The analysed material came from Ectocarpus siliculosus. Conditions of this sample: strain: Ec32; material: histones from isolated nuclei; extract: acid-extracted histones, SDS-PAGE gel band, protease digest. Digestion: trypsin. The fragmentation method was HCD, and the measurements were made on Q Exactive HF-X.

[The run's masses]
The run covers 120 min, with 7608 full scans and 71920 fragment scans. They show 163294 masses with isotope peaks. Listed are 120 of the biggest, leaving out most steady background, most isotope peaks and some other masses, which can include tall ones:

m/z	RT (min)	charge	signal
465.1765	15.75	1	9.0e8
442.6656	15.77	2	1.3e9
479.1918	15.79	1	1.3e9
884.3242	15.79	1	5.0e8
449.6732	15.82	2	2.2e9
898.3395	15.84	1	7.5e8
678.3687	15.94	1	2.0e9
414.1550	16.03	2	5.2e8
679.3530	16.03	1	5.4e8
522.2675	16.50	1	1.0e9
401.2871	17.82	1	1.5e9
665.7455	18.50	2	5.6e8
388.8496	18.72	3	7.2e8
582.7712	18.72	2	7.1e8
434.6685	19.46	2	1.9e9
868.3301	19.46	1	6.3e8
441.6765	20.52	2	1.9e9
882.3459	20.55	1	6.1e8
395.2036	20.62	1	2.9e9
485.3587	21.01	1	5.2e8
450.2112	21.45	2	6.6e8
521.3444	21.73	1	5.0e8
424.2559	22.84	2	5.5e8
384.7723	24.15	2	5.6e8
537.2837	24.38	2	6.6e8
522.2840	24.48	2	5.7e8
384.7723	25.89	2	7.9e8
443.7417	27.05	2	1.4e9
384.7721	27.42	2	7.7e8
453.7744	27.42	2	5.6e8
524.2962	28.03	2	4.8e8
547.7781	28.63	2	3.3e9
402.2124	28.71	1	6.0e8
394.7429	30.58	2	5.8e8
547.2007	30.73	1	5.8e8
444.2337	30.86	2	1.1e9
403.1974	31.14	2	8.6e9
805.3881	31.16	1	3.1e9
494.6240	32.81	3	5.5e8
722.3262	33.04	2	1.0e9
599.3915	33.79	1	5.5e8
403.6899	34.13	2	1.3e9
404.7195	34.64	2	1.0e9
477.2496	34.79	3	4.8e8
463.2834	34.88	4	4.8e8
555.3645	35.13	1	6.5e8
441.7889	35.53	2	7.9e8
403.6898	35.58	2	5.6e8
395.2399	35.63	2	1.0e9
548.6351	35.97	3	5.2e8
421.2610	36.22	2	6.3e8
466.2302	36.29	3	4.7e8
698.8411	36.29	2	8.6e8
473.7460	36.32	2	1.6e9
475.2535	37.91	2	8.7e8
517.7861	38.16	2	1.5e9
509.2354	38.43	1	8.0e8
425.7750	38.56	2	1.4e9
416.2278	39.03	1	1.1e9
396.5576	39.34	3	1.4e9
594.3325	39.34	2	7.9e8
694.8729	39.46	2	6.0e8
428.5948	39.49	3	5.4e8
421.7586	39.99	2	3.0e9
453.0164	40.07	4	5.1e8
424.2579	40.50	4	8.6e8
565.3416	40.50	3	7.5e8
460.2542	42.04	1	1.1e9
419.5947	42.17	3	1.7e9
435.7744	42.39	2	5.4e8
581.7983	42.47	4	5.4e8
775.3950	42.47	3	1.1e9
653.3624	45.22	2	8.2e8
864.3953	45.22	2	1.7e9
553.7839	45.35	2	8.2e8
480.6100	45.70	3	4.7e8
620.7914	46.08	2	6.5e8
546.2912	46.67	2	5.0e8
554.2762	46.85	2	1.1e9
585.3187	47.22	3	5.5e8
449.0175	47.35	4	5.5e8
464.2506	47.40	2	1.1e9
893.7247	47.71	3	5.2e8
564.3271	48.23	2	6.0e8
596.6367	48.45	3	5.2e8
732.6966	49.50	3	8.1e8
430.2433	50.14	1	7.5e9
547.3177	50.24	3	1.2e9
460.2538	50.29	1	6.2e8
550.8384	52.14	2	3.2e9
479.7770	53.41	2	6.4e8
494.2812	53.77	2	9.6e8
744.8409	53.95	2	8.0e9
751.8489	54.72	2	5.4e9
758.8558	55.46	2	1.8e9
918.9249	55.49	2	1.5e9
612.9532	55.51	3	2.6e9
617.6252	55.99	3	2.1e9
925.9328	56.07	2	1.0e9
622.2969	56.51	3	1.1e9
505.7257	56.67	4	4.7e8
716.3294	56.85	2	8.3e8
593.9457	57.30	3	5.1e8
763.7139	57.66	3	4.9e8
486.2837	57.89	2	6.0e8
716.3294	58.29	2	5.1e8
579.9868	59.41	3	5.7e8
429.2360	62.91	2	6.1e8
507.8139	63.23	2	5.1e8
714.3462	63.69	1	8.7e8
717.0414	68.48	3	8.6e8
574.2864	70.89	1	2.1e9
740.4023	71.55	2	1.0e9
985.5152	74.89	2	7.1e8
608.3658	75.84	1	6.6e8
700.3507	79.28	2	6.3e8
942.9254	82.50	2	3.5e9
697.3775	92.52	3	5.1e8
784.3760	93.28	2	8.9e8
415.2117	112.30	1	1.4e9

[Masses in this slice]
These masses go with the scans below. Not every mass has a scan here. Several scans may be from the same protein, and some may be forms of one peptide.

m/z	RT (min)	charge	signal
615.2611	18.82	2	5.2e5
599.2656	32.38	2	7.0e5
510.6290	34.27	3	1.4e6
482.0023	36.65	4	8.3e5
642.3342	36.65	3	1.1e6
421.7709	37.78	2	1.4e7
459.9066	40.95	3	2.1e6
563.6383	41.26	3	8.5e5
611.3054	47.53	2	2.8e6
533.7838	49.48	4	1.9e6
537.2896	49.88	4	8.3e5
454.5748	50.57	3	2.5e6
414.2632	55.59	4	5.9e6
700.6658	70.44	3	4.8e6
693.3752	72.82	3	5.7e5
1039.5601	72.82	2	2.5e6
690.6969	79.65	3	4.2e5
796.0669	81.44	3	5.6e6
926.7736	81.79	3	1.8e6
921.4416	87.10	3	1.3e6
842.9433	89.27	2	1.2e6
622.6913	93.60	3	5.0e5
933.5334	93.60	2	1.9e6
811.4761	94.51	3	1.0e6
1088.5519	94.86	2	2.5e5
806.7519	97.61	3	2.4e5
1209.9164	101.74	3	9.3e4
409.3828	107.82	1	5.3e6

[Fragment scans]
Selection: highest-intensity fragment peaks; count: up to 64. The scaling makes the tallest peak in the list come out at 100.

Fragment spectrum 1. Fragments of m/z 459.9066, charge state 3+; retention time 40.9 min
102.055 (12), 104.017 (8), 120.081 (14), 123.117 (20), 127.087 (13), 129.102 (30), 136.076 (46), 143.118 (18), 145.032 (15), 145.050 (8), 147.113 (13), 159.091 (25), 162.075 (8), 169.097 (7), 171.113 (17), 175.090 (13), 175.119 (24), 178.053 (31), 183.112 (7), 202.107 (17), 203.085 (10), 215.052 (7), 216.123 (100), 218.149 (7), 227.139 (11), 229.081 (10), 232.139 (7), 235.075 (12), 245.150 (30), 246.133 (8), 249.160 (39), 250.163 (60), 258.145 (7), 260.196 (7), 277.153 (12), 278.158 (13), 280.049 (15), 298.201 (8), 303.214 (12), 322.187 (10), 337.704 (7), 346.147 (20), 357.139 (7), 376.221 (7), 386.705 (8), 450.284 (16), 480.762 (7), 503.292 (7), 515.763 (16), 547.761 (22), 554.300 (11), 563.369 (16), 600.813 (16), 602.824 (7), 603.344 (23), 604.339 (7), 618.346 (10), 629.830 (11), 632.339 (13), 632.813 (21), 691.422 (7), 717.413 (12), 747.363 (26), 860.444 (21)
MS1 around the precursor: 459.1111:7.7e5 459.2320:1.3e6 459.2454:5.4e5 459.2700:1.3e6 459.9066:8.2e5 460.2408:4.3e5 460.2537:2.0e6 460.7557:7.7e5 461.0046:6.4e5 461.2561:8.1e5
Assignments: immonium E = 102.055, a2+ = 143.118, b2+ = 171.113, y1+ = 175.119, y2+ = 303.214, y4+ = 503.292, y9-CH4SO++ = 515.763, y9++ = 547.761, y11-CH4SO++ = 600.813, y5+ = 632.339, y11++ = 632.813, y6+ = 747.363, y7+ = 860.444
Likeliest peptide: IGLSM(ox)IDEAEKR
Est. probability: 0.99
Runners-up: none found
Source protein: Cysteine synthase (CYS, D7G5F6)

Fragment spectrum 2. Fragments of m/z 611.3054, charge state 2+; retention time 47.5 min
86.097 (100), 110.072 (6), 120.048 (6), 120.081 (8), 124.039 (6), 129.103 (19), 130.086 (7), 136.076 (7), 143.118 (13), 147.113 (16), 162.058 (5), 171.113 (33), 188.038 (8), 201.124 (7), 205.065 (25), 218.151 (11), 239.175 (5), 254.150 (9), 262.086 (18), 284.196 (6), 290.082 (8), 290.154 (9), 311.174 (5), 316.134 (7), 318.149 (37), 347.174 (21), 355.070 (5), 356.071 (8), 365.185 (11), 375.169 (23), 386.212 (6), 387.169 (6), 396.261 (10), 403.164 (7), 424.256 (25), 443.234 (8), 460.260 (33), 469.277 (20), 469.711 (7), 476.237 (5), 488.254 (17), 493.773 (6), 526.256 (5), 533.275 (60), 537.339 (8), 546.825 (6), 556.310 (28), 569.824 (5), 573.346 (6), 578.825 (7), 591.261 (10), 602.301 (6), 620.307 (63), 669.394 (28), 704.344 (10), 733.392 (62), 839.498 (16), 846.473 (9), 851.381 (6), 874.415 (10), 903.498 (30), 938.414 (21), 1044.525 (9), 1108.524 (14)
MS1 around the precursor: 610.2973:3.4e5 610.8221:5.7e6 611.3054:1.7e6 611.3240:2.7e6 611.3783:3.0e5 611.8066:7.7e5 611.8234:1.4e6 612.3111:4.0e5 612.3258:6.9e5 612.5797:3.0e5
Relative to scan 1, the neutral mass is about 156.10 Da lighter. Shared peaks include that scan's b2+. Shifted by that mass, divided by the ion's charge: scan 1's y2+ to 147.113 (y1+ here), y5+ to 476.237 (y4+ here), y6+ to 591.261 (y5+ here), y7+ to 704.344 (y6+ here), y9++ to 469.711 (y8++ here).
Assignments: immonium L/I = 86.097, y1-H2O+ = 129.103, y1-NH3+ = 130.086, a2+ = 143.118, y1+ = 147.113, b2+ = 171.113, b3+ = 284.196, y8++ = 469.711, y4+ = 476.237, y9++ = 526.256, y5+ = 591.261, precursor-H2O++ = 602.301, y6+ = 704.344, y7+ = 851.381, y8-CH4SO+ = 874.415, y8+ = 938.414, y10-CH4SO+ = 1044.525, y10+ = 1108.524
Likeliest peptide: IGLSM(ox)IDEAEK
Est. probability: 0.98
Runners-up: none found
Source protein: Cysteine synthase (CYS, D7G5F6)
Another precursor seems to contribute: LGM(ox)GLLSPAM(ox)AK, 2+, precursor 610.82. Ions: y2+ = 218.151, b3+ = 318.149, y3+ = 365.185, b4+ = 375.169, b5+ = 488.254, y5+ = 533.275, y6+ = 620.307, y7+ = 733.392, y8+ = 846.473, y9+ = 903.498

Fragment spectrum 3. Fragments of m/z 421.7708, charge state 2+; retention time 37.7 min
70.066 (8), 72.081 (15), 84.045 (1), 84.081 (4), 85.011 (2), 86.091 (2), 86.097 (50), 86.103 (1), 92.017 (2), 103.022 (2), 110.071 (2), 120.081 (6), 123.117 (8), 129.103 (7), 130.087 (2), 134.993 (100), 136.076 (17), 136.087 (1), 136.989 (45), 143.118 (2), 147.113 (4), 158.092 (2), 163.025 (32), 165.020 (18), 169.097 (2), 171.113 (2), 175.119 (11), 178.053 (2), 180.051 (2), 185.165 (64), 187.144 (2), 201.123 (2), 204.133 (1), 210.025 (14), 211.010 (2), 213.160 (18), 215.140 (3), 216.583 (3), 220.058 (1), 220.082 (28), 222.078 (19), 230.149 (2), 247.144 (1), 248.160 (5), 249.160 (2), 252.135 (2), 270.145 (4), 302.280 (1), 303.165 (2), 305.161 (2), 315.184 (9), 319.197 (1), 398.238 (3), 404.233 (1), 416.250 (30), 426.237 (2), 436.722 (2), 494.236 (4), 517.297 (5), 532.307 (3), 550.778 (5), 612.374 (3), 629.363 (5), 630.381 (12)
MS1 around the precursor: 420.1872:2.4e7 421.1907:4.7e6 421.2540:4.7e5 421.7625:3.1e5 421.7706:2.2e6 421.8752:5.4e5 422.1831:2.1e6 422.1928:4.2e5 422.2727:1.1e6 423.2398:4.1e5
Assignments: immonium P = 70.066, immonium V = 72.081, immonium K-NH3 = 84.081, immonium L/I = 86.097, y1-H2O+ = 129.103, y1-NH3+ = 130.087, y1+ = 147.113, a2+ = 185.165, b2+ = 213.160, y2-H2O+ = 230.149, y2+ = 248.160, TPA-H2O internal = 252.135, TPA internal = 270.145, y3+ = 319.197, y4-H2O+ = 398.238, y4+ = 416.250, y5+ = 517.297, y6-H2O+ = 612.374, y6+ = 630.381
Likeliest peptide: LVLTPATK
Est. probability: 0.99
Runners-up: none found
Source protein: Cysteine synthase (CYS, D7G5F6)

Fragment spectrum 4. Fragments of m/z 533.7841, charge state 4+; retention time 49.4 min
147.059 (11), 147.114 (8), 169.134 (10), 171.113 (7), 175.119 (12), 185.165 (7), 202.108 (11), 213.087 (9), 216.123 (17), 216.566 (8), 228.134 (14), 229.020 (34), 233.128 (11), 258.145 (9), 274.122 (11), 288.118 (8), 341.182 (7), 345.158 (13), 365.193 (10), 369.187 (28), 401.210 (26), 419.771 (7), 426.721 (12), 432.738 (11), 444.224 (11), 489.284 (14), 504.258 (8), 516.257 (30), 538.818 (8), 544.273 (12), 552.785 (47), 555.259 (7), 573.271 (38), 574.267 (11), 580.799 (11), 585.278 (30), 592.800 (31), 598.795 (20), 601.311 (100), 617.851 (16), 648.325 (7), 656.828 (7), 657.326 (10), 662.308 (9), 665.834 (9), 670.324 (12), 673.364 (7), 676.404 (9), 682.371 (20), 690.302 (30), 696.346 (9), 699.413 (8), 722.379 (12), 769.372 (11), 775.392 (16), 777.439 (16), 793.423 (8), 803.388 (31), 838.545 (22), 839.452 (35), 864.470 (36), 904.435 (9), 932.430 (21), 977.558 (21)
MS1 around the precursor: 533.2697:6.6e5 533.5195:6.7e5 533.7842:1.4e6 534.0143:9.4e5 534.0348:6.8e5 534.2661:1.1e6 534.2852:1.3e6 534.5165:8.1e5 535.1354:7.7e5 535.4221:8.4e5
Assignments: y1+ = 147.114, SAV internal = 258.145, b2+ = 274.122, ESA internal = 288.118, b3+ = 345.158, y9++ = 432.738, b4+ = 444.224, y10++ = 489.284, y11++ = 538.818, b5-H2O+ = 555.259, b5+ = 573.271, y13++ = 617.851, b6+ = 670.324, y14-H2O++ = 673.364, y14++ = 682.371, y8+ = 777.439, y9+ = 864.470, y10+ = 977.558
Likeliest peptide: LC(cam)AVEPVESAVLSGGKPGPHK
Est. probability: 0.99
Runners-up: none found
Source protein: Cysteine synthase (CYS, D7G5F6)

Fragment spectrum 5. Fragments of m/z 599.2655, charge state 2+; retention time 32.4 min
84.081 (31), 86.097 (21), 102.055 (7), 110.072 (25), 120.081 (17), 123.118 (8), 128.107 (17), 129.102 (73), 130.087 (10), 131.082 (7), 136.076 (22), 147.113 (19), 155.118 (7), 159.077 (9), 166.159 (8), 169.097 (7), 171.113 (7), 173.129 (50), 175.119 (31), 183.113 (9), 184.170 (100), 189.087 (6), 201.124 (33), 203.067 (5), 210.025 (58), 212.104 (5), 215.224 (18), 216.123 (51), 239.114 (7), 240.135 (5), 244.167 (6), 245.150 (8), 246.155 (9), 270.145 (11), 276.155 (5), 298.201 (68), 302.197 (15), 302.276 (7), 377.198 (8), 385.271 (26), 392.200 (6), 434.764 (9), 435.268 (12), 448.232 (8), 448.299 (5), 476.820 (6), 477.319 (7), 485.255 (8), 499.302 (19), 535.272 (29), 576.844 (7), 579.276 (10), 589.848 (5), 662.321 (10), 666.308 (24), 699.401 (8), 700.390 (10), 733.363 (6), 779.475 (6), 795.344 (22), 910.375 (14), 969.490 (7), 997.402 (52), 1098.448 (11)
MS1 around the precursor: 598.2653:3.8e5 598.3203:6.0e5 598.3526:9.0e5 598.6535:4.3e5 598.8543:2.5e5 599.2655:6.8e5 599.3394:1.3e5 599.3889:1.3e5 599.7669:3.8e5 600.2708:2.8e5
Assignments: immonium E = 102.055, a2+ = 173.129, y1+ = 175.119, b2-H2O+ = 183.113, b2+ = 201.124, y2+ = 246.155, b3-H2O+ = 270.145, y3+ = 377.198, y4+ = 448.232, y5+ = 579.276, y6+ = 666.308, y7+ = 795.344, y8+ = 910.375, y9+ = 997.402, y10+ = 1098.448
Likeliest peptide: VTSDESMAMAR
Est. probability: 0.99
Runners-up: none found
Source protein: Cysteine synthase (CYS, D7G5F6)

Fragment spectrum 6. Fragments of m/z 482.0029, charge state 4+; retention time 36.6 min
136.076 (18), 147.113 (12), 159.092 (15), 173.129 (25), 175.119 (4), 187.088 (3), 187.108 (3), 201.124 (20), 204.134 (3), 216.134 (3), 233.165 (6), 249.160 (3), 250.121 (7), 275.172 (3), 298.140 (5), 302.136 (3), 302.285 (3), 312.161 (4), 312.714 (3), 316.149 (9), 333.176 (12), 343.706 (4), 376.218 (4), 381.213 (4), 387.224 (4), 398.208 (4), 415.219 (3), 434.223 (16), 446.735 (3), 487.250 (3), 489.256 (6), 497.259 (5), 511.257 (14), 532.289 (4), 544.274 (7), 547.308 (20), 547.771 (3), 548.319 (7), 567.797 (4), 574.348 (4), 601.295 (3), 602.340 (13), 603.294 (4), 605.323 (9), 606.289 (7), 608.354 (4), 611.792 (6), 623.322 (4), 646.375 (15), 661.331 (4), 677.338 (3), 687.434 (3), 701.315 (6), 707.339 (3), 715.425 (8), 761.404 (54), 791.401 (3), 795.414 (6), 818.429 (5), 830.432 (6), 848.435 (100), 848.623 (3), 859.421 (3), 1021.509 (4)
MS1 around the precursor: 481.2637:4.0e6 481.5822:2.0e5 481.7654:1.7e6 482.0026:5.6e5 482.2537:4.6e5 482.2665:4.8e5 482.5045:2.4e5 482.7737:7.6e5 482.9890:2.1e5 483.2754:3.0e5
Assignments: y1+ = 147.113, immonium W = 159.092, y2-NH3+ = 187.108, y2+ = 204.134, y3+ = 275.172, y4+ = 376.218, b7++ = 398.208, b8++ = 446.735, y5-NH3+ = 487.250, b9++ = 511.257, b10++ = 567.797, y6+ = 605.323, y7+ = 791.401, b7+ = 795.414, b9+ = 1021.509
Likeliest peptide: IHRETTGPELWTQTAGK
Est. probability: 0.99
Runners-up: none found
Source protein: Cysteine synthase (CYS, D7G5F6)

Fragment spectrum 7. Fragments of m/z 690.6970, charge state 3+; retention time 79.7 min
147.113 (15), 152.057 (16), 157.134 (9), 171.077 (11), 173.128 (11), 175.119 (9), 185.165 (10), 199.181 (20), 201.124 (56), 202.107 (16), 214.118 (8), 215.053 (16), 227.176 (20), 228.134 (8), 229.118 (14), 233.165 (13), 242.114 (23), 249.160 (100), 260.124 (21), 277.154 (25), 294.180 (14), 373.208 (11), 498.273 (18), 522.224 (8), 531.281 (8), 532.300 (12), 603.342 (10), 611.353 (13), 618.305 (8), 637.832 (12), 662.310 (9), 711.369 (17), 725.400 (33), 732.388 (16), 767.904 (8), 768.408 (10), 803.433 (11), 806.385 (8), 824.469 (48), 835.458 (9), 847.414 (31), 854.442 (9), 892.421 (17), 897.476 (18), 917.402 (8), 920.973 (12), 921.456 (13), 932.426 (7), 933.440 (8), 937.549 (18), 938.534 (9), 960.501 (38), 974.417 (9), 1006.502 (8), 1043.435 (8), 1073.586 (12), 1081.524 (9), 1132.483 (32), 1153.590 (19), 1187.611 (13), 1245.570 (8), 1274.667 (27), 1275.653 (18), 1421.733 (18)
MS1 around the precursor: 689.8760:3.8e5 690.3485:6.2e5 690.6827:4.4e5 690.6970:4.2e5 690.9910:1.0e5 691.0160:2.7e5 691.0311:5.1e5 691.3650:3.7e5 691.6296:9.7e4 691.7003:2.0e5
Assignments: y1+ = 147.113, STA-H2O internal = 242.114, a2+ = 249.160, STA internal = 260.124, b2+ = 277.154, LSTA internal = 373.208, y4+ = 532.300, y5+ = 603.342, y11++ = 637.832, y12++ = 711.369, y6+ = 732.388, y13++ = 767.904, y13++ isotope = 768.408, y14++ = 803.433, y7+ = 847.414, y16++ = 897.476, y8+ = 960.501, y9+ = 1073.586, y10+ = 1187.611, y11+ = 1274.667, y12+ = 1421.733
Likeliest peptide: YLSTALFSNILDEAKEQK
Est. probability: 0.99
Runners-up: none found
Source protein: Cysteine synthase (CYS, D7G5F6)
Another precursor seems to contribute: DLSNRDSEGSALVNLGFFK, 3+, precursor 690.35. Ions: b2+ = 229.118, y2+ = 294.180, y4+ = 498.273, y5+ = 611.353, y6+ = 725.400, y7+ = 824.469, b8+ = 917.402, y8+ = 937.549, b9+ = 974.417, b11+ = 1132.483, b12+ = 1245.570

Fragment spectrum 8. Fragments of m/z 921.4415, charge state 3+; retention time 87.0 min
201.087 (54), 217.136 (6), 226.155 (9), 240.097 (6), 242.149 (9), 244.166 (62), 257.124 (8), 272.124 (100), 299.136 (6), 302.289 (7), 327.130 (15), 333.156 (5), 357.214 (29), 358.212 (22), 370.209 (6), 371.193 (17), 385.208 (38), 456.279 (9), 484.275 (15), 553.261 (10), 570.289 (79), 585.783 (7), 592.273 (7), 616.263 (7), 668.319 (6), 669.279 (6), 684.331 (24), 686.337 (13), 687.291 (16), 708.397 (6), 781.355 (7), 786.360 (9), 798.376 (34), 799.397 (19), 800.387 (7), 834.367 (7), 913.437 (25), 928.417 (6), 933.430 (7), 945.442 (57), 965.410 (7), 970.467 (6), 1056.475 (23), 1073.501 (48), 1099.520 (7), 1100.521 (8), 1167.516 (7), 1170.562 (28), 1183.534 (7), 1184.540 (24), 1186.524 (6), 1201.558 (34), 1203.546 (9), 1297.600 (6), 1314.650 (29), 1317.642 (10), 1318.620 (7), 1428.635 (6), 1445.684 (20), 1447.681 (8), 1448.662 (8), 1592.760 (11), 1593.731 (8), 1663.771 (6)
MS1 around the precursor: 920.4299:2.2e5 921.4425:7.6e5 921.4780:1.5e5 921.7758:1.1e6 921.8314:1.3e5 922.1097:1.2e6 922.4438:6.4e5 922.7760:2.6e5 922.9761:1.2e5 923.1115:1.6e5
Assignments: b2+ = 201.087, y2-H2O+ = 226.155, LQ internal = 242.149, y2+ = 244.166, QQ internal = 257.124, b3+ = 272.124, NPD internal = 327.130, NAF internal = 333.156, a4+ = 357.214, y3+ = 358.212, LQQ internal = 370.209, b4+ = 385.208, a5+ = 456.279, b5+ = 484.275, y5-NH3+ = 553.261, y5+ = 570.289, y10-H2O++ = 592.273, b7-H2O+ = 668.319, y6+ = 684.331, b7+ = 686.337, y7-NH3+ = 781.355, y7+ = 798.376, y8-NH3+ = 928.417, y8+ = 945.442, y9-NH3+ = 1056.475, y9+ = 1073.501, b11+ = 1099.520, b11+ isotope = 1100.521, b12+ = 1170.562, y10-NH3+ = 1184.540, y10+ = 1201.558, y11+ = 1314.650, b13+ = 1317.642, y12+ = 1445.684, b14+ = 1448.662, y13+ = 1592.760
Likeliest peptide: AEAIVSDLGENAFMLQQFNNPDNPK
Est. probability: 0.99
Runners-up: none found
Source protein: Cysteine synthase (CYS, D7G5F6)

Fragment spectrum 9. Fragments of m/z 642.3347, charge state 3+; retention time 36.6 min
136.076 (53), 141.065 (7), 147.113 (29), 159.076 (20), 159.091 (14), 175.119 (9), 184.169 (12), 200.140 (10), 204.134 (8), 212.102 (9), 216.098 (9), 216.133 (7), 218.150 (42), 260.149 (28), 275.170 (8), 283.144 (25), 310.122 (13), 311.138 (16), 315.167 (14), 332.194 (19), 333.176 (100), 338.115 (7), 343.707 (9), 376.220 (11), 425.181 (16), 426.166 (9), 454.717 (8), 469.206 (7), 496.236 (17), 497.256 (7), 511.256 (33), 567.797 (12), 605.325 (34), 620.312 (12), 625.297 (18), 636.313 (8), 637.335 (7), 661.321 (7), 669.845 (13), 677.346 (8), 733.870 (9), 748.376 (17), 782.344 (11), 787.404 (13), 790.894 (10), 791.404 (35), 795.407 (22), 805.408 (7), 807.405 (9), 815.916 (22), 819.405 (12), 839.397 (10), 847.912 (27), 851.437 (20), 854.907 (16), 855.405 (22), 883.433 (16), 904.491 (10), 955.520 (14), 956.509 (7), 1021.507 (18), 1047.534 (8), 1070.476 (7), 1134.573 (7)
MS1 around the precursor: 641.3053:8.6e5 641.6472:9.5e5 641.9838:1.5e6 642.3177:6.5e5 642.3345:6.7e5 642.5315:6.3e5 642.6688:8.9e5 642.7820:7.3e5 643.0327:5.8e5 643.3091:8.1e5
The same neutral mass as scan 6, at another charge and at about the same time. Shared peaks include scan 6's b9++, b10++, y1+, y2+, y3+, y4+, y6+ and y7+.
Assignments: y1+ = 147.113, immonium W = 159.091, y2+ = 204.134, y3+ = 275.170, y4+ = 376.220, b9++ = 511.256, b10++ = 567.797, y6+ = 605.325, b5-NH3+ = 620.312, y12-NH3++ = 636.313, b5+ = 637.335, y7+ = 791.404, b7+ = 795.407, y8+ = 904.491, b9+ = 1021.507
Likeliest peptide: IHRETTGPELWTQTAGK
Est. probability: 0.99
Runners-up: none found
Source protein: Cysteine synthase (CYS, D7G5F6)

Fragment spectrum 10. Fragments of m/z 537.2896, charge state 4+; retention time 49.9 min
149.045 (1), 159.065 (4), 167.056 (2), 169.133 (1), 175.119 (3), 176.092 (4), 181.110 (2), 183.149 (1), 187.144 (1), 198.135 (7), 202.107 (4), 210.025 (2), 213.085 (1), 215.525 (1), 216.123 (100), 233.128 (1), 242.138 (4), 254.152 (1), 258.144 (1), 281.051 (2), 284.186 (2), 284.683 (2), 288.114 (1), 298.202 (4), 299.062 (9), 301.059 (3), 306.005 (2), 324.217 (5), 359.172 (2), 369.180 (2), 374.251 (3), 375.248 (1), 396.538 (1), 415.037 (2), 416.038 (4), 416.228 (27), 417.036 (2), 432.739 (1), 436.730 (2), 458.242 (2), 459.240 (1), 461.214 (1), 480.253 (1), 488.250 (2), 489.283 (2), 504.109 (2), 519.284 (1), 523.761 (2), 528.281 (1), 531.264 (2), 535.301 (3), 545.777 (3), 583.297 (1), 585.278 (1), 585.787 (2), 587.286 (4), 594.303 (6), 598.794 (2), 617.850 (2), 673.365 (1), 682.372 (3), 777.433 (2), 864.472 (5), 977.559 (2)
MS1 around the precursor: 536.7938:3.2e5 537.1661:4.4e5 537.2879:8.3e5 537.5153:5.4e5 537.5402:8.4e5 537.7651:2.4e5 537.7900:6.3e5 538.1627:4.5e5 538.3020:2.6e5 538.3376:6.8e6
Assignments: b3+ = 359.172, y9++ = 432.739, b4+ = 458.242, y10++ = 489.283, y5+ = 535.301, b5+ = 587.286, y13++ = 617.850, y14-H2O++ = 673.365, y14++ = 682.372, y8+ = 777.433, y9+ = 864.472, y10+ = 977.559
Likeliest peptide: LC(pam)AVEPVESAVLSGGKPGPHK
Est. probability: 0.40
Runners-up: something else [0.60]
Source protein: Cysteine synthase (CYS, D7G5F6), if the peptide is right

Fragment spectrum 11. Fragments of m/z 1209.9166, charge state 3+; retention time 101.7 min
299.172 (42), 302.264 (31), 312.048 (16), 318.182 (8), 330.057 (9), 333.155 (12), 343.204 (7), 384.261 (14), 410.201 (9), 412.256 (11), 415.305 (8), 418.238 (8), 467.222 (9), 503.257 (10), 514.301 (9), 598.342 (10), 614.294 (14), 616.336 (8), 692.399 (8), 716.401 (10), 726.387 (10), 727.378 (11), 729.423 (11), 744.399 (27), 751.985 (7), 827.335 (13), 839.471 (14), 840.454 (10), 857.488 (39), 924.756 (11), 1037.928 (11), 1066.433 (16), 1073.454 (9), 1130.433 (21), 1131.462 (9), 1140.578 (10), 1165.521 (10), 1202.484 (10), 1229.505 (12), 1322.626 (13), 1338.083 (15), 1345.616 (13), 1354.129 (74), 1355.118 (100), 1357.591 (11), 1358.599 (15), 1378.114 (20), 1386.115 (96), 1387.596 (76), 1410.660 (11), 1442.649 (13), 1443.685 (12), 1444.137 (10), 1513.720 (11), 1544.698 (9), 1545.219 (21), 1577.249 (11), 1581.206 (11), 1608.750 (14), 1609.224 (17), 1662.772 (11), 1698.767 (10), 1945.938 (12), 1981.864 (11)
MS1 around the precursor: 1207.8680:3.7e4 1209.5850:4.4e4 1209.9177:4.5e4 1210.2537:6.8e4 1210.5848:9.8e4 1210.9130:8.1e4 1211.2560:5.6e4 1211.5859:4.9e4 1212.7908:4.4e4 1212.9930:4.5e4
Assignments: b3+ = 299.172, GFI internal = 318.182, GAGF internal = 333.155, b4+ = 412.256, a8+ = 716.401, b8-H2O+ = 726.387, b8-NH3+ = 727.378, b8+ = 744.399, y7+ = 827.335, b9-H2O+ = 839.471, b9-NH3+ = 840.454, b9+ = 857.488, y10-CH4SO+ = 1066.433, y10+ = 1130.433, y11+ = 1229.505, y25-CH4SO++ = 1354.129, y12+ = 1357.591, y12+ isotope = 1358.599, y25++ = 1386.115, y26-CH4SO++ = 1410.660, y26++ = 1442.649, y28++ = 1544.698, y30++ = 1608.750, y15+ = 1698.767
Likeliest peptide: IQGIGAGFIPGNC(cam)DTSLIDEVLKVTSDESM(ox)AM(ox)AR
Est. probability: 0.90
Runners-up: none found
Source protein: Cysteine synthase (CYS, D7G5F6)

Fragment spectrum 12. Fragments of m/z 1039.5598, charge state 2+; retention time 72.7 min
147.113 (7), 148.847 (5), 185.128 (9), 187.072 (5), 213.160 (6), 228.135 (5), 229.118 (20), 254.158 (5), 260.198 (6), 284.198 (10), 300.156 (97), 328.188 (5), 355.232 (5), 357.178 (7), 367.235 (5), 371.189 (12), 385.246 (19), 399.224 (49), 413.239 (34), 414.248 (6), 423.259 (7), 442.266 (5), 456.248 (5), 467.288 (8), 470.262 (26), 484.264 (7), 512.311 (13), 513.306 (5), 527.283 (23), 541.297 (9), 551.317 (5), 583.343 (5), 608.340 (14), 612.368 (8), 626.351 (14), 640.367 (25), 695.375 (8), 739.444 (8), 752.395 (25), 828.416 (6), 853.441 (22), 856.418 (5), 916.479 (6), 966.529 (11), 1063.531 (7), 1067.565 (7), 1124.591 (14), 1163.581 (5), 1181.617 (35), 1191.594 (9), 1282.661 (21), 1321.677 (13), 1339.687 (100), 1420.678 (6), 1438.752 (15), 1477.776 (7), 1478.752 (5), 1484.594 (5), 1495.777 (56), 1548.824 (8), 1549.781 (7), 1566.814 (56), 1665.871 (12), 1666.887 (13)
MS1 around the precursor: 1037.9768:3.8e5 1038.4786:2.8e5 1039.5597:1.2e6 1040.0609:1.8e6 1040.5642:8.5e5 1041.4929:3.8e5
Assignments: y1+ = 147.113, AL internal = 185.128, DA internal = 187.072, LV internal = 213.160, VAG internal = 228.135, b2+ = 229.118, y2+ = 260.198, ALV internal = 284.198, b3+ = 300.156, ALVA internal = 355.232, a4+ = 385.246, DALV internal = 399.224, b4+ = 413.239, y3+ = 423.259, b5+ = 512.311, y4+ = 551.317, b6+ = 583.343, y5+ = 608.340, a7+ = 612.368, b7+ = 640.367, y6+ = 695.375, y7+ = 752.395, y8+ = 853.441, y9+ = 966.529, y10+ = 1067.565, y11+ = 1124.591, y12+ = 1181.617, y13+ = 1282.661, y14-H2O+ = 1321.677, y14+ = 1339.687, y15+ = 1438.752, y16-H2O+ = 1477.776, y16-NH3+ = 1478.752, y16+ = 1495.777, y17-NH3+ = 1549.781, y17+ = 1566.814, y18+ = 1665.871, y18+ isotope = 1666.887
Likeliest peptide: IDALVAGVGTGGTLTGSGQYLK
Est. probability: 0.99
Runners-up: none found
Source protein: Cysteine synthase (CYS, D7G5F6)

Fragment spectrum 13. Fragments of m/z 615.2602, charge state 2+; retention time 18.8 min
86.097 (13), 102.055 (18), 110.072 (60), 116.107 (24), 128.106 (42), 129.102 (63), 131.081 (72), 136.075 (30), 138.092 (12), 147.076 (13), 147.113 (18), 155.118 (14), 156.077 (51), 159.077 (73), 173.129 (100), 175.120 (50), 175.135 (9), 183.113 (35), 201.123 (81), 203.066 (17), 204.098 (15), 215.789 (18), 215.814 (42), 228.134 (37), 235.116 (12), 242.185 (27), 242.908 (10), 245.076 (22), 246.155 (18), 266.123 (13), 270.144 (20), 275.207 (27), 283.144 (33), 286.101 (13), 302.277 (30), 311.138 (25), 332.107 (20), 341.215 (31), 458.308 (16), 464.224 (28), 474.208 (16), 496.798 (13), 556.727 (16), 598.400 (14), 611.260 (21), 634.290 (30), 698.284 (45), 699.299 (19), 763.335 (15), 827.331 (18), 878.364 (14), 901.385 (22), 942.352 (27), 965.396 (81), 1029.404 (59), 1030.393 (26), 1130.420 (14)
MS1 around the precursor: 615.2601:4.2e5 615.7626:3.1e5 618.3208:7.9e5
Against scan 5, the neutral mass is about 31.99 Da heavier. The peaks in common include that scan's b2+, y1+ and y2+. Moved by the same mass: that scan's y5+ to 611.260, y6+ to 698.284, y7+ to 827.331, y8+ to 942.352, y9+ to 1029.404.
Assignments: immonium E = 102.055, a2+ = 173.129, y1+ = 175.120, b2-H2O+ = 183.113, b2+ = 201.123, y2+ = 246.155, b3-H2O+ = 270.144, SDE internal = 332.107, y4+ = 464.224, y10-H2O++ = 556.727, y5+ = 611.260, y6-CH4SO+ = 634.290, y6+ = 698.284, y7-CH4SO+ = 763.335, y7+ = 827.331, y8-CH4SO+ = 878.364, y8+ = 942.352, y9-CH4SO+ = 965.396, y9+ = 1029.404, y10+ = 1130.420
Likeliest peptide: VTSDESM(ox)AM(ox)AR
Est. probability: 0.99
Runners-up: none found
Source protein: Cysteine synthase (CYS, D7G5F6)

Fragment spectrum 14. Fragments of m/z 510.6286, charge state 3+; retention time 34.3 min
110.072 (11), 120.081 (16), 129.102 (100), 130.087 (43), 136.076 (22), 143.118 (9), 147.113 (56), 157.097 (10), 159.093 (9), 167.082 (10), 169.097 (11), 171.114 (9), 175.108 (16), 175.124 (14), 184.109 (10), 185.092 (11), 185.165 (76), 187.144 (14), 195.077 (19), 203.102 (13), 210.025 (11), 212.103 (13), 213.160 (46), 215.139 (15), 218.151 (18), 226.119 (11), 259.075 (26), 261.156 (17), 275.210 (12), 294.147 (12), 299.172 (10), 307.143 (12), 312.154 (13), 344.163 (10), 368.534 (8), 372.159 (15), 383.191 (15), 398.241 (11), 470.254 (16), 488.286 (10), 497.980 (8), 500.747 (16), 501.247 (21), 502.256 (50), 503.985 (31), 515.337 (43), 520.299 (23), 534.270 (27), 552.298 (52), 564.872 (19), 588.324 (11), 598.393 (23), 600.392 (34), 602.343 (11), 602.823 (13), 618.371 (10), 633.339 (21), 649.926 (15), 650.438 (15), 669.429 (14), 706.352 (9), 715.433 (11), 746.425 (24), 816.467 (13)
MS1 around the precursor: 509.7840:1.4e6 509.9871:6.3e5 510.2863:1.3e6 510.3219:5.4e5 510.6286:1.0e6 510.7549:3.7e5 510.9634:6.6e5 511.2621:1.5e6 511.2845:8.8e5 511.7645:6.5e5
Assignments: y1-H2O+ = 129.102, y1-NH3+ = 130.087, y1+ = 147.113, a2+ = 185.165, b2+ = 213.160, y2+ = 218.151, GAVA internal = 299.172, PATK internal = 398.241, y12-CH4SO++ = 520.299, y12++ = 552.298, y13++ = 602.823, y8+ = 706.352
Likeliest peptide: LVLTPATKGM(ox)GGAVAK
Est. probability: 0.90
Runners-up: none found
Source protein: Cysteine synthase (CYS, D7G5F6)

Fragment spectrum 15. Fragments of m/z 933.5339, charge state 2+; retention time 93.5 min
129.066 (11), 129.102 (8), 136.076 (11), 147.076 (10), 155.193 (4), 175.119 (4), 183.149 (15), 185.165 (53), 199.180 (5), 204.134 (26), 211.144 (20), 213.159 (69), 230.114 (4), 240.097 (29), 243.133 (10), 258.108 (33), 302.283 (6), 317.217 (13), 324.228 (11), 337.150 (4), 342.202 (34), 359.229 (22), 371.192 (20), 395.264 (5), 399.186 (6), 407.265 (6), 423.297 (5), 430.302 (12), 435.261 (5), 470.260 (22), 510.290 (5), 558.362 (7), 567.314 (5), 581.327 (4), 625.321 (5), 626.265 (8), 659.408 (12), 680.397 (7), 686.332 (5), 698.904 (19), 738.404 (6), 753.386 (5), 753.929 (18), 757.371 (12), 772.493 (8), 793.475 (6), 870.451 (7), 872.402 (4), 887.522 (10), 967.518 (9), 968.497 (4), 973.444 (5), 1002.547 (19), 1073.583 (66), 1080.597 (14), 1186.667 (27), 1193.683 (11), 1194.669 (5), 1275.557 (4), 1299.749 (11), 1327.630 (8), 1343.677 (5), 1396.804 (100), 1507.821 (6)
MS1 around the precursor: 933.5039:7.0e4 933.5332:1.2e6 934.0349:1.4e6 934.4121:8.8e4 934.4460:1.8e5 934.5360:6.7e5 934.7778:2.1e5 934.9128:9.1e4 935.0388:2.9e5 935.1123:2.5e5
Assignments: y1-H2O+ = 129.102, PL-CO internal = 183.149, a2+ = 185.165, y2+ = 204.134, PL internal = 211.144, b2+ = 213.159, TQ internal = 230.114, EQ-H2O internal = 240.097, LE internal = 243.133, EQ internal = 258.108, y3+ = 317.217, PLI internal = 324.228, b3+ = 342.202, LEQ internal = 371.192, PLIA internal = 395.264, y4+ = 430.302, y8-H2O++ = 435.261, b4+ = 470.260, PLIAD internal = 510.290, y5+ = 558.362, b5+ = 567.314, PLIADD internal = 625.321, y6+ = 659.408, b6+ = 680.397, y13++ = 698.904, y14-H2O++ = 753.929, y7+ = 772.493, b7+ = 793.475, y8+ = 887.522, y9+ = 1002.547, y10+ = 1073.583, y11+ = 1186.667, y12+ = 1299.749, y13+ = 1396.804
Likeliest peptide: VLEQPLIADDITQLIGK
Est. probability: 0.99
Runners-up: none found
Source protein: Cysteine synthase (CYS, D7G5F6)

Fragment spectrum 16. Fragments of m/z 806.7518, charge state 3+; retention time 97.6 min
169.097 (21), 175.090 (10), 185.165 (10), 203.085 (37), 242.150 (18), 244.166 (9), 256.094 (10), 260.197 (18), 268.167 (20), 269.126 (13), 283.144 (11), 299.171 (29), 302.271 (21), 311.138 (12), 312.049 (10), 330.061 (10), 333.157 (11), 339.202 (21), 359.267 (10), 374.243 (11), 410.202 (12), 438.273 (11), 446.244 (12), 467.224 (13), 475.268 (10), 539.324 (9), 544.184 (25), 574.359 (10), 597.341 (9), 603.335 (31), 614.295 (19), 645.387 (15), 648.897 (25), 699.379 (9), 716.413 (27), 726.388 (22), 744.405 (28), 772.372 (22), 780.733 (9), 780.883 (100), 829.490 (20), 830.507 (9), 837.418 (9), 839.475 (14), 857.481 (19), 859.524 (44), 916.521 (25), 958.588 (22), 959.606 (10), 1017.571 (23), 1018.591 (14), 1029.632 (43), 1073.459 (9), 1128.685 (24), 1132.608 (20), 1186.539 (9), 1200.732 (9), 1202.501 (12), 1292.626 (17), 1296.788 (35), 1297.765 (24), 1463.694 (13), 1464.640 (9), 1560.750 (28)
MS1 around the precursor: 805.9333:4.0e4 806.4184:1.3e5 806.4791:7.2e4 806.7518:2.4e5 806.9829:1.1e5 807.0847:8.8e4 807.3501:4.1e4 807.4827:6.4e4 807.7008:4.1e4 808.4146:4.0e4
Assignments: b2+ = 242.150, y2+ = 260.197, IPG internal = 268.167, PGN internal = 269.126, b3+ = 299.171, GAGF internal = 333.157, y3+ = 359.267, PGNC(cam)D internal = 544.184, b7+ = 597.341, y5+ = 603.335, y6-NH3+ = 699.379, y6+ = 716.413, b8-H2O+ = 726.388, b8+ = 744.405, y14-NH3++ = 772.372, y14++ = 780.883, y7+ = 829.490, y15++ = 837.418, b9-H2O+ = 839.475, b9+ = 857.481, y8+ = 916.521, y9+ = 1017.571, y10+ = 1132.608, y11+ = 1292.626, y13+ = 1463.694, y14+ = 1560.750
Likeliest peptide: IQGIGAGFIPGNC(cam)DTSLIDEVLK with an M+1 precursor
Est. probability: 0.99
Runners-up: none found
Source protein: Cysteine synthase (CYS, D7G5F6)

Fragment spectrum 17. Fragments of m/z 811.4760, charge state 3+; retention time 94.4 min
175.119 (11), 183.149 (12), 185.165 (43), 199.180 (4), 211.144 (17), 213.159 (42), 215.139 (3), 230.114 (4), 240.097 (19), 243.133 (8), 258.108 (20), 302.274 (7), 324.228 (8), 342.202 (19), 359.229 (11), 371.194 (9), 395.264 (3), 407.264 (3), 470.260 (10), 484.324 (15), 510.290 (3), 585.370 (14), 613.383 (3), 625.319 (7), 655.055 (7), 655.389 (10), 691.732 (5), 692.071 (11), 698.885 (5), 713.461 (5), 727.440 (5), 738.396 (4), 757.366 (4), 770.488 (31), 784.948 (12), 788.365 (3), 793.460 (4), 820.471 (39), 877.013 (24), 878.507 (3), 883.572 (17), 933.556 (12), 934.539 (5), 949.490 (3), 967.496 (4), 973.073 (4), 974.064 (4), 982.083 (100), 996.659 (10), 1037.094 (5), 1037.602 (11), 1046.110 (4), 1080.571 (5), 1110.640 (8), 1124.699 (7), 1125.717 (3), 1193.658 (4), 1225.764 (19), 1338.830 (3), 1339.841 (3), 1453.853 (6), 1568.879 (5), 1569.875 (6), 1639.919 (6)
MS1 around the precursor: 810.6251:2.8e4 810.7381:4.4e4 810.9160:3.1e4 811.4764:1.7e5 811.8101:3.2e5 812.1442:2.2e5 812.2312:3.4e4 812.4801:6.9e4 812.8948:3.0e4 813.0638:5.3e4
Compared with scan 15, this peptide measures about 566.35 Da heavier. Recurring here: scan 15's b2+, b3+ and b4+. Moved by the same mass: scan 15's y2+ to 770.488 (y7+ here), y3+ to 883.572 (y8+ here), y4+ to 996.659 (y9+ here), y6+ to 1225.764 (y11+ here), y7+ to 1338.830 (y12+ here).
Assignments: y1+ = 175.119, PL-CO internal = 183.149, a2+ = 185.165, PL internal = 211.144, b2+ = 213.159, IT internal = 215.139, TQ internal = 230.114, EQ-H2O internal = 240.097, LE internal = 243.133, EQ internal = 258.108, PLI internal = 324.228, b3+ = 342.202, LEQ internal = 371.194, PLIA internal = 395.264, b4+ = 470.260, y4+ = 484.324, PLIAD internal = 510.290, y5+ = 585.370, y11++ = 613.383, PLIADD internal = 625.319, y6+ = 713.461, y13++ = 727.440, y7+ = 770.488, y14++ = 784.948, y15++ = 820.471, y16++ = 877.013, y8+ = 883.572, y17++ = 933.556, y18-H2O++ = 973.073, y18++ = 982.083, y9+ = 996.659, y19-H2O++ = 1037.094, y19-NH3++ = 1037.602, y19++ = 1046.110, y20++ = 1110.640, y11+ = 1225.764, y12+ = 1338.830, y12+ isotope = 1339.841, y15+ = 1639.919
Likeliest peptide: VLEQPLIADDITQLIGKTPLVR
Est. probability: 0.99
Runners-up: none found
Source protein: Cysteine synthase (CYS, D7G5F6)

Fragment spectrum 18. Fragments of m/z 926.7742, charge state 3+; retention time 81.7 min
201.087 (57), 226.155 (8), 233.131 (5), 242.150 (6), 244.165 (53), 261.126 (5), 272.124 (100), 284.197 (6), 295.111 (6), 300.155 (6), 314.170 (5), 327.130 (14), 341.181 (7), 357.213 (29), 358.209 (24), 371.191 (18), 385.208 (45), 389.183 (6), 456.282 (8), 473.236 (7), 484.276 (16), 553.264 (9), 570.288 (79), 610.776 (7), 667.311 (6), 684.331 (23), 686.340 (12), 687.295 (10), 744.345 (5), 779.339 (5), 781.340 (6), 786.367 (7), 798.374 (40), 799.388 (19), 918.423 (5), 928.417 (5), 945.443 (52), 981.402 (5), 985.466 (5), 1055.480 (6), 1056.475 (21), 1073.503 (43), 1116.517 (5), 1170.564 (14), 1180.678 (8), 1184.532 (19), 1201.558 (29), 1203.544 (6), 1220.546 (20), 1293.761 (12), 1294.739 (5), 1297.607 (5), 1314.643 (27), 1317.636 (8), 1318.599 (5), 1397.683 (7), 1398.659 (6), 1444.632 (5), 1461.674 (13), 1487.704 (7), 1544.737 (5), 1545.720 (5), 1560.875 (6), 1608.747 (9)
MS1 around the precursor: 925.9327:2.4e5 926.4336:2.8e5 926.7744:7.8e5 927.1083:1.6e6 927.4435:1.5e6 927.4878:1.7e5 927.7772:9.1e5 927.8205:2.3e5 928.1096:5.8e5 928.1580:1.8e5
Relative to scan 8, this peptide measures about 16.00 Da heavier. Recurring here: that scan's y3+, y5+, y6+, y7+, y8+, y9+, y10+ and y11+. Moved by the same mass: that scan's y12+ to 1461.674, y13+ to 1608.747.
Assignments: b2+ = 201.087, y2-H2O+ = 226.155, M(ox)L-CO internal = 233.131, LQ internal = 242.150, y2+ = 244.165, M(ox)L internal = 261.126, b3+ = 272.124, AIV internal = 284.197, FM(ox) internal = 295.111, LGE internal = 300.155, EAI internal = 314.170, NPD internal = 327.130, y3-NH3+ = 341.181, a4+ = 357.213, y3+ = 358.209, b4+ = 385.208, M(ox)LQ internal = 389.183, a5+ = 456.282, y4+ = 473.236, b5+ = 484.276, y5-NH3+ = 553.264, y5+ = 570.288, y6-NH3+ = 667.311, y6+ = 684.331, b7+ = 686.340, y7-NH3+ = 781.340, y7+ = 798.374, y8-NH3+ = 928.417, y8+ = 945.443, y9-H2O+ = 1055.480, y9-NH3+ = 1056.475, y9+ = 1073.503, b12+ = 1170.564, y10-NH3+ = 1184.532, y10+ = 1201.558, y11-NH3+ = 1297.607, y11+ = 1314.643, b13+ = 1317.636, y12-CH4SO+ = 1397.683, y12+ = 1461.674, y13+ = 1608.747
Likeliest peptide: AEAIVSDLGENAFM(ox)LQQFNNPDNPK
Est. probability: 0.99
Runners-up: none found
Source protein: Cysteine synthase (CYS, D7G5F6)

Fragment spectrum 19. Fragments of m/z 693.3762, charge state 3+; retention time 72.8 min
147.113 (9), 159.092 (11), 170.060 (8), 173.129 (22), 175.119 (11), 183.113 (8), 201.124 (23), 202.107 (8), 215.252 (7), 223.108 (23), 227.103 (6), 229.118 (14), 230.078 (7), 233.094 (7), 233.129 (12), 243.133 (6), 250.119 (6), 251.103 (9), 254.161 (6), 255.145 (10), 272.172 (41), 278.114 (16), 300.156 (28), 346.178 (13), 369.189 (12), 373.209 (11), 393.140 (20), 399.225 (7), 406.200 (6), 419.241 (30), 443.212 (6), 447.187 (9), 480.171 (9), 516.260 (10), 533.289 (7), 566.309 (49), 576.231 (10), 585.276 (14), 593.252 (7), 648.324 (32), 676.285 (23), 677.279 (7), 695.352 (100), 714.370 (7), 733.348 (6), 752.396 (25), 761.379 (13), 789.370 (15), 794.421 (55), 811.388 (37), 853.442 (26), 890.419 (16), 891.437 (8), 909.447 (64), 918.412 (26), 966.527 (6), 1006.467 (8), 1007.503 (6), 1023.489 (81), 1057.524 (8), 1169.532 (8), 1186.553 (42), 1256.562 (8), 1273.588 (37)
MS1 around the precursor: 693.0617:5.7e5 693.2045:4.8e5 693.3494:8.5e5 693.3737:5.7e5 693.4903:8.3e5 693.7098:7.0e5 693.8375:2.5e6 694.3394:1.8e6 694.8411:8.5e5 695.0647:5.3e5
Same neutral mass as scan 12, in a different charge state and at about the same time. Shared peaks include that scan's b2+, b3+, y1+, y7+, y8+ and y9+.
Assignments: y1+ = 147.113, a2+ = 201.124, b2+ = 229.118, b3+ = 300.156, y7+ = 752.396, y8+ = 853.442, y9+ = 966.527
Likeliest peptide: IDALVAGVGTGGTLTGSGQYLK
Est. probability: 0.90
Runners-up: none found
Source protein: Cysteine synthase (CYS, D7G5F6)
Another precursor seems to contribute: LSYNDVEFFPR, 2+, precursor 693.84. Ions: y1+ = 175.119, y2+ = 272.172, y3+ = 419.241, y4+ = 566.309, y5+ = 695.352, y6+ = 794.421, y7+ = 909.447, y8+ = 1023.489, y9+ = 1186.553, y10+ = 1273.588

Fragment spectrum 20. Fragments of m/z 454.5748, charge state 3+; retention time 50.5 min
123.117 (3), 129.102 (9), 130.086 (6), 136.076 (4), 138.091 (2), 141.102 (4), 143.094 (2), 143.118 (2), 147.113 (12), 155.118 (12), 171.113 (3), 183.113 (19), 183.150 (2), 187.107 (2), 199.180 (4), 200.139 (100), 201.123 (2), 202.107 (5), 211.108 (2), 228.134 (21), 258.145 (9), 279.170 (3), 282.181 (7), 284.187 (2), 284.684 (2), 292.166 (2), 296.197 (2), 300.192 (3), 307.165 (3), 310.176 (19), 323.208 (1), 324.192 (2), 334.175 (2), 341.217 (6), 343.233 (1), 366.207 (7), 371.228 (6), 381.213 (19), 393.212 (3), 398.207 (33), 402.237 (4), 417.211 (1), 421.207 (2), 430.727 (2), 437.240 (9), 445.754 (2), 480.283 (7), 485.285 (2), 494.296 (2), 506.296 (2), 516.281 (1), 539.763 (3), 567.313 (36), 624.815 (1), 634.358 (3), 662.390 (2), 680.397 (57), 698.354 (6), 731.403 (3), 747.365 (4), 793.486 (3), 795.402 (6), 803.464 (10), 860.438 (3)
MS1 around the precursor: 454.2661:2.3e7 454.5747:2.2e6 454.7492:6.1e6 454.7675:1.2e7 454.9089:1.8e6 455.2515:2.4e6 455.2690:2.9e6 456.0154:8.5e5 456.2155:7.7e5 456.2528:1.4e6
Against scan 1, the neutral mass is about 16.00 Da lighter. Recurring here: that scan's b2+, y6+ and y7+. Shifted by that mass, divided by the ion's charge: scan 1's y9++ to 539.763, y11++ to 624.815.
Assignments: a2+ = 143.118, b2+ = 171.113, a4+ = 343.233, b4+ = 371.228, y7++ = 430.727, y4-H2O+ = 485.285, y9++ = 539.763, y11++ = 624.815, y6+ = 747.365, y7+ = 860.438
Likeliest peptide: IGLSMIDEAEKR
Est. probability: 0.90
Runners-up: none found
Source protein: Cysteine synthase (CYS, D7G5F6)
Another precursor seems to contribute: LPGM(ox)LSFK, 2+, precursor 454.75. Ions: y1+ = 147.113, y3+ = 381.213, y4+ = 494.296, y6+ = 698.354, y7+ = 795.402

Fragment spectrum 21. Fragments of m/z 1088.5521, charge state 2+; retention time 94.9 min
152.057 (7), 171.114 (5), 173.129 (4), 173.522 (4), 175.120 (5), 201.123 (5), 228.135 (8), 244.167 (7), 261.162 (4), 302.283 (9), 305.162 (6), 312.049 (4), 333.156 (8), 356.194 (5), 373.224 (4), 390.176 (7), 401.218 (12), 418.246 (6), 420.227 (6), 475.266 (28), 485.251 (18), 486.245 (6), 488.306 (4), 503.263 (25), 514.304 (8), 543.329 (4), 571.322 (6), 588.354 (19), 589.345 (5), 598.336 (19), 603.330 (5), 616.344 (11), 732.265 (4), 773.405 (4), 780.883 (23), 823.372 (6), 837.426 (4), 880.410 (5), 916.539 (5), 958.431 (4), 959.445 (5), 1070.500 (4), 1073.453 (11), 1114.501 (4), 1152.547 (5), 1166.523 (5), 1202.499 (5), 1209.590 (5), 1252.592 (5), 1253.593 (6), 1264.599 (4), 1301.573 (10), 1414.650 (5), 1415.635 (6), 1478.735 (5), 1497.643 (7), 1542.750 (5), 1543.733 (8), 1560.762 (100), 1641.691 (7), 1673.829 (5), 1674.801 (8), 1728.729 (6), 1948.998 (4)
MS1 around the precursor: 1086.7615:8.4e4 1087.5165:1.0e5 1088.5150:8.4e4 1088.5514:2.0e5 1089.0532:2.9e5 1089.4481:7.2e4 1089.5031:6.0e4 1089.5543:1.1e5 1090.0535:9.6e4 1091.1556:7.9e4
Assignments: b2+ = 171.114, SL-CO internal = 173.129, SL internal = 201.123, b3+ = 228.135, FI internal = 261.162, GAGF internal = 333.156, b5+ = 356.194, a6+ = 475.266, b6-H2O+ = 485.251, y4+ = 488.306, b6+ = 503.263, a7+ = 588.354, b7-H2O+ = 598.336, y5+ = 603.330, b7+ = 616.344, y14++ = 780.883, y15++ = 837.426, y8+ = 916.539, y14-H2O+ = 1542.750, y14-NH3+ = 1543.733, y14+ = 1560.762, y15+ = 1673.829, y18+ = 1948.998
Likeliest peptide: GIGAGFIPGNC(cam)DTSLIDEVLK
Est. probability: 0.90
Runners-up: none found
Source protein: Cysteine synthase (CYS, D7G5F6)

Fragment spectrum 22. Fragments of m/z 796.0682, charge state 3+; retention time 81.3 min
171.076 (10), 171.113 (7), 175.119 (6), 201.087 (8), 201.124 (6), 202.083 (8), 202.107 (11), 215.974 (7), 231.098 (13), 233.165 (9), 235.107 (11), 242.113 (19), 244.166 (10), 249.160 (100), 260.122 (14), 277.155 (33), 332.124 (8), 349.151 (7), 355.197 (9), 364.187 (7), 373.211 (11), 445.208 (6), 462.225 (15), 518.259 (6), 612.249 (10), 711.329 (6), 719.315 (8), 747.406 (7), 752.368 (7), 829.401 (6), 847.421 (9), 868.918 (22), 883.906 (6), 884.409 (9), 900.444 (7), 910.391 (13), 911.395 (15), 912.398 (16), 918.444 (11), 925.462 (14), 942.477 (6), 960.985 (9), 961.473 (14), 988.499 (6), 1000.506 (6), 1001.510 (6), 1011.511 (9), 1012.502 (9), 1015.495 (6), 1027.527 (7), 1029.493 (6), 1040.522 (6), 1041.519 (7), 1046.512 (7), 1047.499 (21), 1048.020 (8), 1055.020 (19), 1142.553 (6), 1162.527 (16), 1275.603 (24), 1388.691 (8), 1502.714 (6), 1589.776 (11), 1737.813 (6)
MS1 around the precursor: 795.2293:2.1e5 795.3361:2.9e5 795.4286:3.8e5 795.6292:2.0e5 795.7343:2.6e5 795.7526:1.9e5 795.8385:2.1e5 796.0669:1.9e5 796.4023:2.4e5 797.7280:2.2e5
Assignments: EA internal = 201.087, LS internal = 201.124, SN internal = 202.083, FS internal = 235.107, STA-H2O internal = 242.113, a2+ = 249.160, STA internal = 260.122, b2+ = 277.155, FSN internal = 349.151, b3+ = 364.187, LSTA internal = 373.211, y4+ = 462.225, b5-H2O+ = 518.259, y6+ = 719.315, y7-H2O+ = 829.401, y7+ = 847.421, y15++ = 868.918, y8-H2O+ = 900.444, y8+ = 918.444, y16++ = 925.462, y17++ = 960.985, y18++ = 1011.511, y9-H2O+ = 1029.493, y19-NH3++ = 1046.512, y9+ = 1047.499, y19++ = 1055.020, y10+ = 1162.527, y11+ = 1275.603, y12+ = 1388.691, y13+ = 1502.714, y14+ = 1589.776
Likeliest peptide: YLSTALFSNILDEAKEQKAED with an M+1 precursor
Est. probability: 0.99
Runners-up: none found
Source protein: Cysteine synthase (CYS, D7G5F6)

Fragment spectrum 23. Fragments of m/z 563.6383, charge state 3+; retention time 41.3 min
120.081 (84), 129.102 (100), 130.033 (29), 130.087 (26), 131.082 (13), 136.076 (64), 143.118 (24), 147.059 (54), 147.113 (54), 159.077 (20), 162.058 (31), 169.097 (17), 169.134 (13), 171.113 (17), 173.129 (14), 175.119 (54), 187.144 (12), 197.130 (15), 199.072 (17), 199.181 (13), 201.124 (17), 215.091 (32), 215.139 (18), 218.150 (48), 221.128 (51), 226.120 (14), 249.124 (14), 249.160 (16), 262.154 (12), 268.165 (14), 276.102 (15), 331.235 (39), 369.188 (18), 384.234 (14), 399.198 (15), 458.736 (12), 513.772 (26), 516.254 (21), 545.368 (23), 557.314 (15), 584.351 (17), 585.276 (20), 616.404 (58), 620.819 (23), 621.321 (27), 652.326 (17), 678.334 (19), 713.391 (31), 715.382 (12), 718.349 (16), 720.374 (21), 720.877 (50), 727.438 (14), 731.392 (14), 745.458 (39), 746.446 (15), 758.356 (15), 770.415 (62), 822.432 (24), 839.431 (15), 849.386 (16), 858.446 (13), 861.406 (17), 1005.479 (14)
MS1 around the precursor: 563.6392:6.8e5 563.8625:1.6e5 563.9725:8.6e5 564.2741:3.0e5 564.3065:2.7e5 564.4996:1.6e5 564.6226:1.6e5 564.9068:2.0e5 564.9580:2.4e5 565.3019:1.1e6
Assignments: y1-H2O+ = 129.102, y1-NH3+ = 130.087, y1+ = 147.113, y2-NH3+ = 201.124, y2+ = 218.150, b4++ = 249.160, y3+ = 331.235, NR(me)V internal = 384.234, y5+ = 545.368, y6+ = 616.404, y7-H2O+ = 727.438, y13++ = 731.392
Likeliest peptide: LNR(me)VTEGC(cam)EATILAK
Est. probability: 0.60
Runners-up: LNRVTEGC(cam)E(me)ATILAK [0.35]
The site of the modification is ambiguous.
Source protein: Cysteine synthase (CYS, D7G5F6)

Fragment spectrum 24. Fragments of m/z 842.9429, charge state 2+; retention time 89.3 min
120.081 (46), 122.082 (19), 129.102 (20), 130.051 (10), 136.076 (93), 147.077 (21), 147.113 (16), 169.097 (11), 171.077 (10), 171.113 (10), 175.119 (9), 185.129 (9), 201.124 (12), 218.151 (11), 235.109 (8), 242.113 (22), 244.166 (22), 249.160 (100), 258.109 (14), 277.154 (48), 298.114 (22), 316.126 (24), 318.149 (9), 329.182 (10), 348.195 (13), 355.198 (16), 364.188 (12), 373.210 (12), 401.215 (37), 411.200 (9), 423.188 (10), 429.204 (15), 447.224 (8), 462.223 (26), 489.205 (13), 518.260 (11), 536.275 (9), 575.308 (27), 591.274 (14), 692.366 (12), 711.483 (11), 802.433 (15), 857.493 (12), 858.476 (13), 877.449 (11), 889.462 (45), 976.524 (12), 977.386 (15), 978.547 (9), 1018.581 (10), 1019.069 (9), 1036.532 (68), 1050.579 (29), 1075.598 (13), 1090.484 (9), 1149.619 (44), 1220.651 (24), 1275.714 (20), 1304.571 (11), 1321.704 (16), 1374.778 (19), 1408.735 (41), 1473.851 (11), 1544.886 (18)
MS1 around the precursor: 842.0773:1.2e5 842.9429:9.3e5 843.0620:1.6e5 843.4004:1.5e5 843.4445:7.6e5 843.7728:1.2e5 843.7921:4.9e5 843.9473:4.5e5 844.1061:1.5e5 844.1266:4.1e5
Against scan 7, this peptide measures about 385.20 Da lighter. Recurring here: that scan's b2+ and y1+. Shifted by that mass: scan 7's y5+ to 218.151 (y2+ here), y7+ to 462.223 (y4+ here), y8+ to 575.308 (y5+ here), y11+ to 889.462 (y8+ here), y12+ to 1036.532 (y9+ here).
Assignments: immonium F = 120.081, y1-H2O+ = 129.102, immonium Y = 136.076, y1+ = 147.113, AL internal = 185.129, y2-NH3+ = 201.124, y2+ = 218.151, FS internal = 235.109, a2+ = 249.160, b2+ = 277.154, y3-H2O+ = 329.182, LFS internal = 348.195, b3+ = 364.188, LSTA internal = 373.210, b4-H2O+ = 447.224, y4+ = 462.223, b5-H2O+ = 518.260, b5+ = 536.275, y5+ = 575.308, y7+ = 802.433, y8+ = 889.462, y9+ = 1036.532, y10+ = 1149.619, y11+ = 1220.651, y12+ = 1321.704, y13+ = 1408.735
Likeliest peptide: YLSTALFSNILDEAK
Est. probability: 0.99
Runners-up: none found
Source protein: Cysteine synthase (CYS, D7G5F6)

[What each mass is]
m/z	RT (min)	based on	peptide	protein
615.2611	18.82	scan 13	VTSDESM(ox)AM(ox)AR	CYS
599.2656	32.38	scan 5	VTSDESMAMAR	CYS
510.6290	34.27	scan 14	LVLTPATKGM(ox)GGAVAK	CYS
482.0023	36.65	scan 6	IHRETTGPELWTQTAGK	CYS
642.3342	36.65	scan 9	IHRETTGPELWTQTAGK	CYS
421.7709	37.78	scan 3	LVLTPATK	CYS
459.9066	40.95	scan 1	IGLSM(ox)IDEAEKR	CYS
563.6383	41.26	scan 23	LNR(me)VTEGC(cam)EATILAK (site uncertain)	CYS
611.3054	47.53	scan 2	IGLSM(ox)IDEAEK	CYS
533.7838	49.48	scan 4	LC(cam)AVEPVESAVLSGGKPGPHK	CYS
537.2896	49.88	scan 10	LC(pam)AVEPVESAVLSGGKPGPHK (only a guess)	CYS, if the peptide is right
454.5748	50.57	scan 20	IGLSMIDEAEKR	CYS
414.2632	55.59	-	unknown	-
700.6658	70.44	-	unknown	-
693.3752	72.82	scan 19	IDALVAGVGTGGTLTGSGQYLK	CYS
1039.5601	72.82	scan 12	IDALVAGVGTGGTLTGSGQYLK	CYS
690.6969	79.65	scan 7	YLSTALFSNILDEAKEQK	CYS
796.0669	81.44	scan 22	YLSTALFSNILDEAKEQKAED with an M+1 precursor	CYS
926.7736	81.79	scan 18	AEAIVSDLGENAFM(ox)LQQFNNPDNPK	CYS
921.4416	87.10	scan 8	AEAIVSDLGENAFMLQQFNNPDNPK	CYS
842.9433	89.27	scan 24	YLSTALFSNILDEAK	CYS
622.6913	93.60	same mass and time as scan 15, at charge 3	VLEQPLIADDITQLIGK	CYS
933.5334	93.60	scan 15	VLEQPLIADDITQLIGK	CYS
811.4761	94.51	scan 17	VLEQPLIADDITQLIGKTPLVR	CYS
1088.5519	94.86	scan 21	GIGAGFIPGNC(cam)DTSLIDEVLK	CYS
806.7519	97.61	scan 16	IQGIGAGFIPGNC(cam)DTSLIDEVLK with an M+1 precursor	CYS
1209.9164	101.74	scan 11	IQGIGAGFIPGNC(cam)DTSLIDEVLKVTSDESM(ox)AM(ox)AR	CYS
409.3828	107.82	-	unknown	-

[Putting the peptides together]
- Scans 1, 2, 3, 4, 5, 6, 7, 8, 9, 11, 12, 13, 14, 15, 16, 17, 18, 19, 20, 21, 22, 23 and 24: 18 peptides of Cysteine synthase (CYS, D7G5F6). These scans cover residues 21-57, 71-82, 138-217, 225-279 and 325-345 of its 345 residues. Scan 10 may belong here too.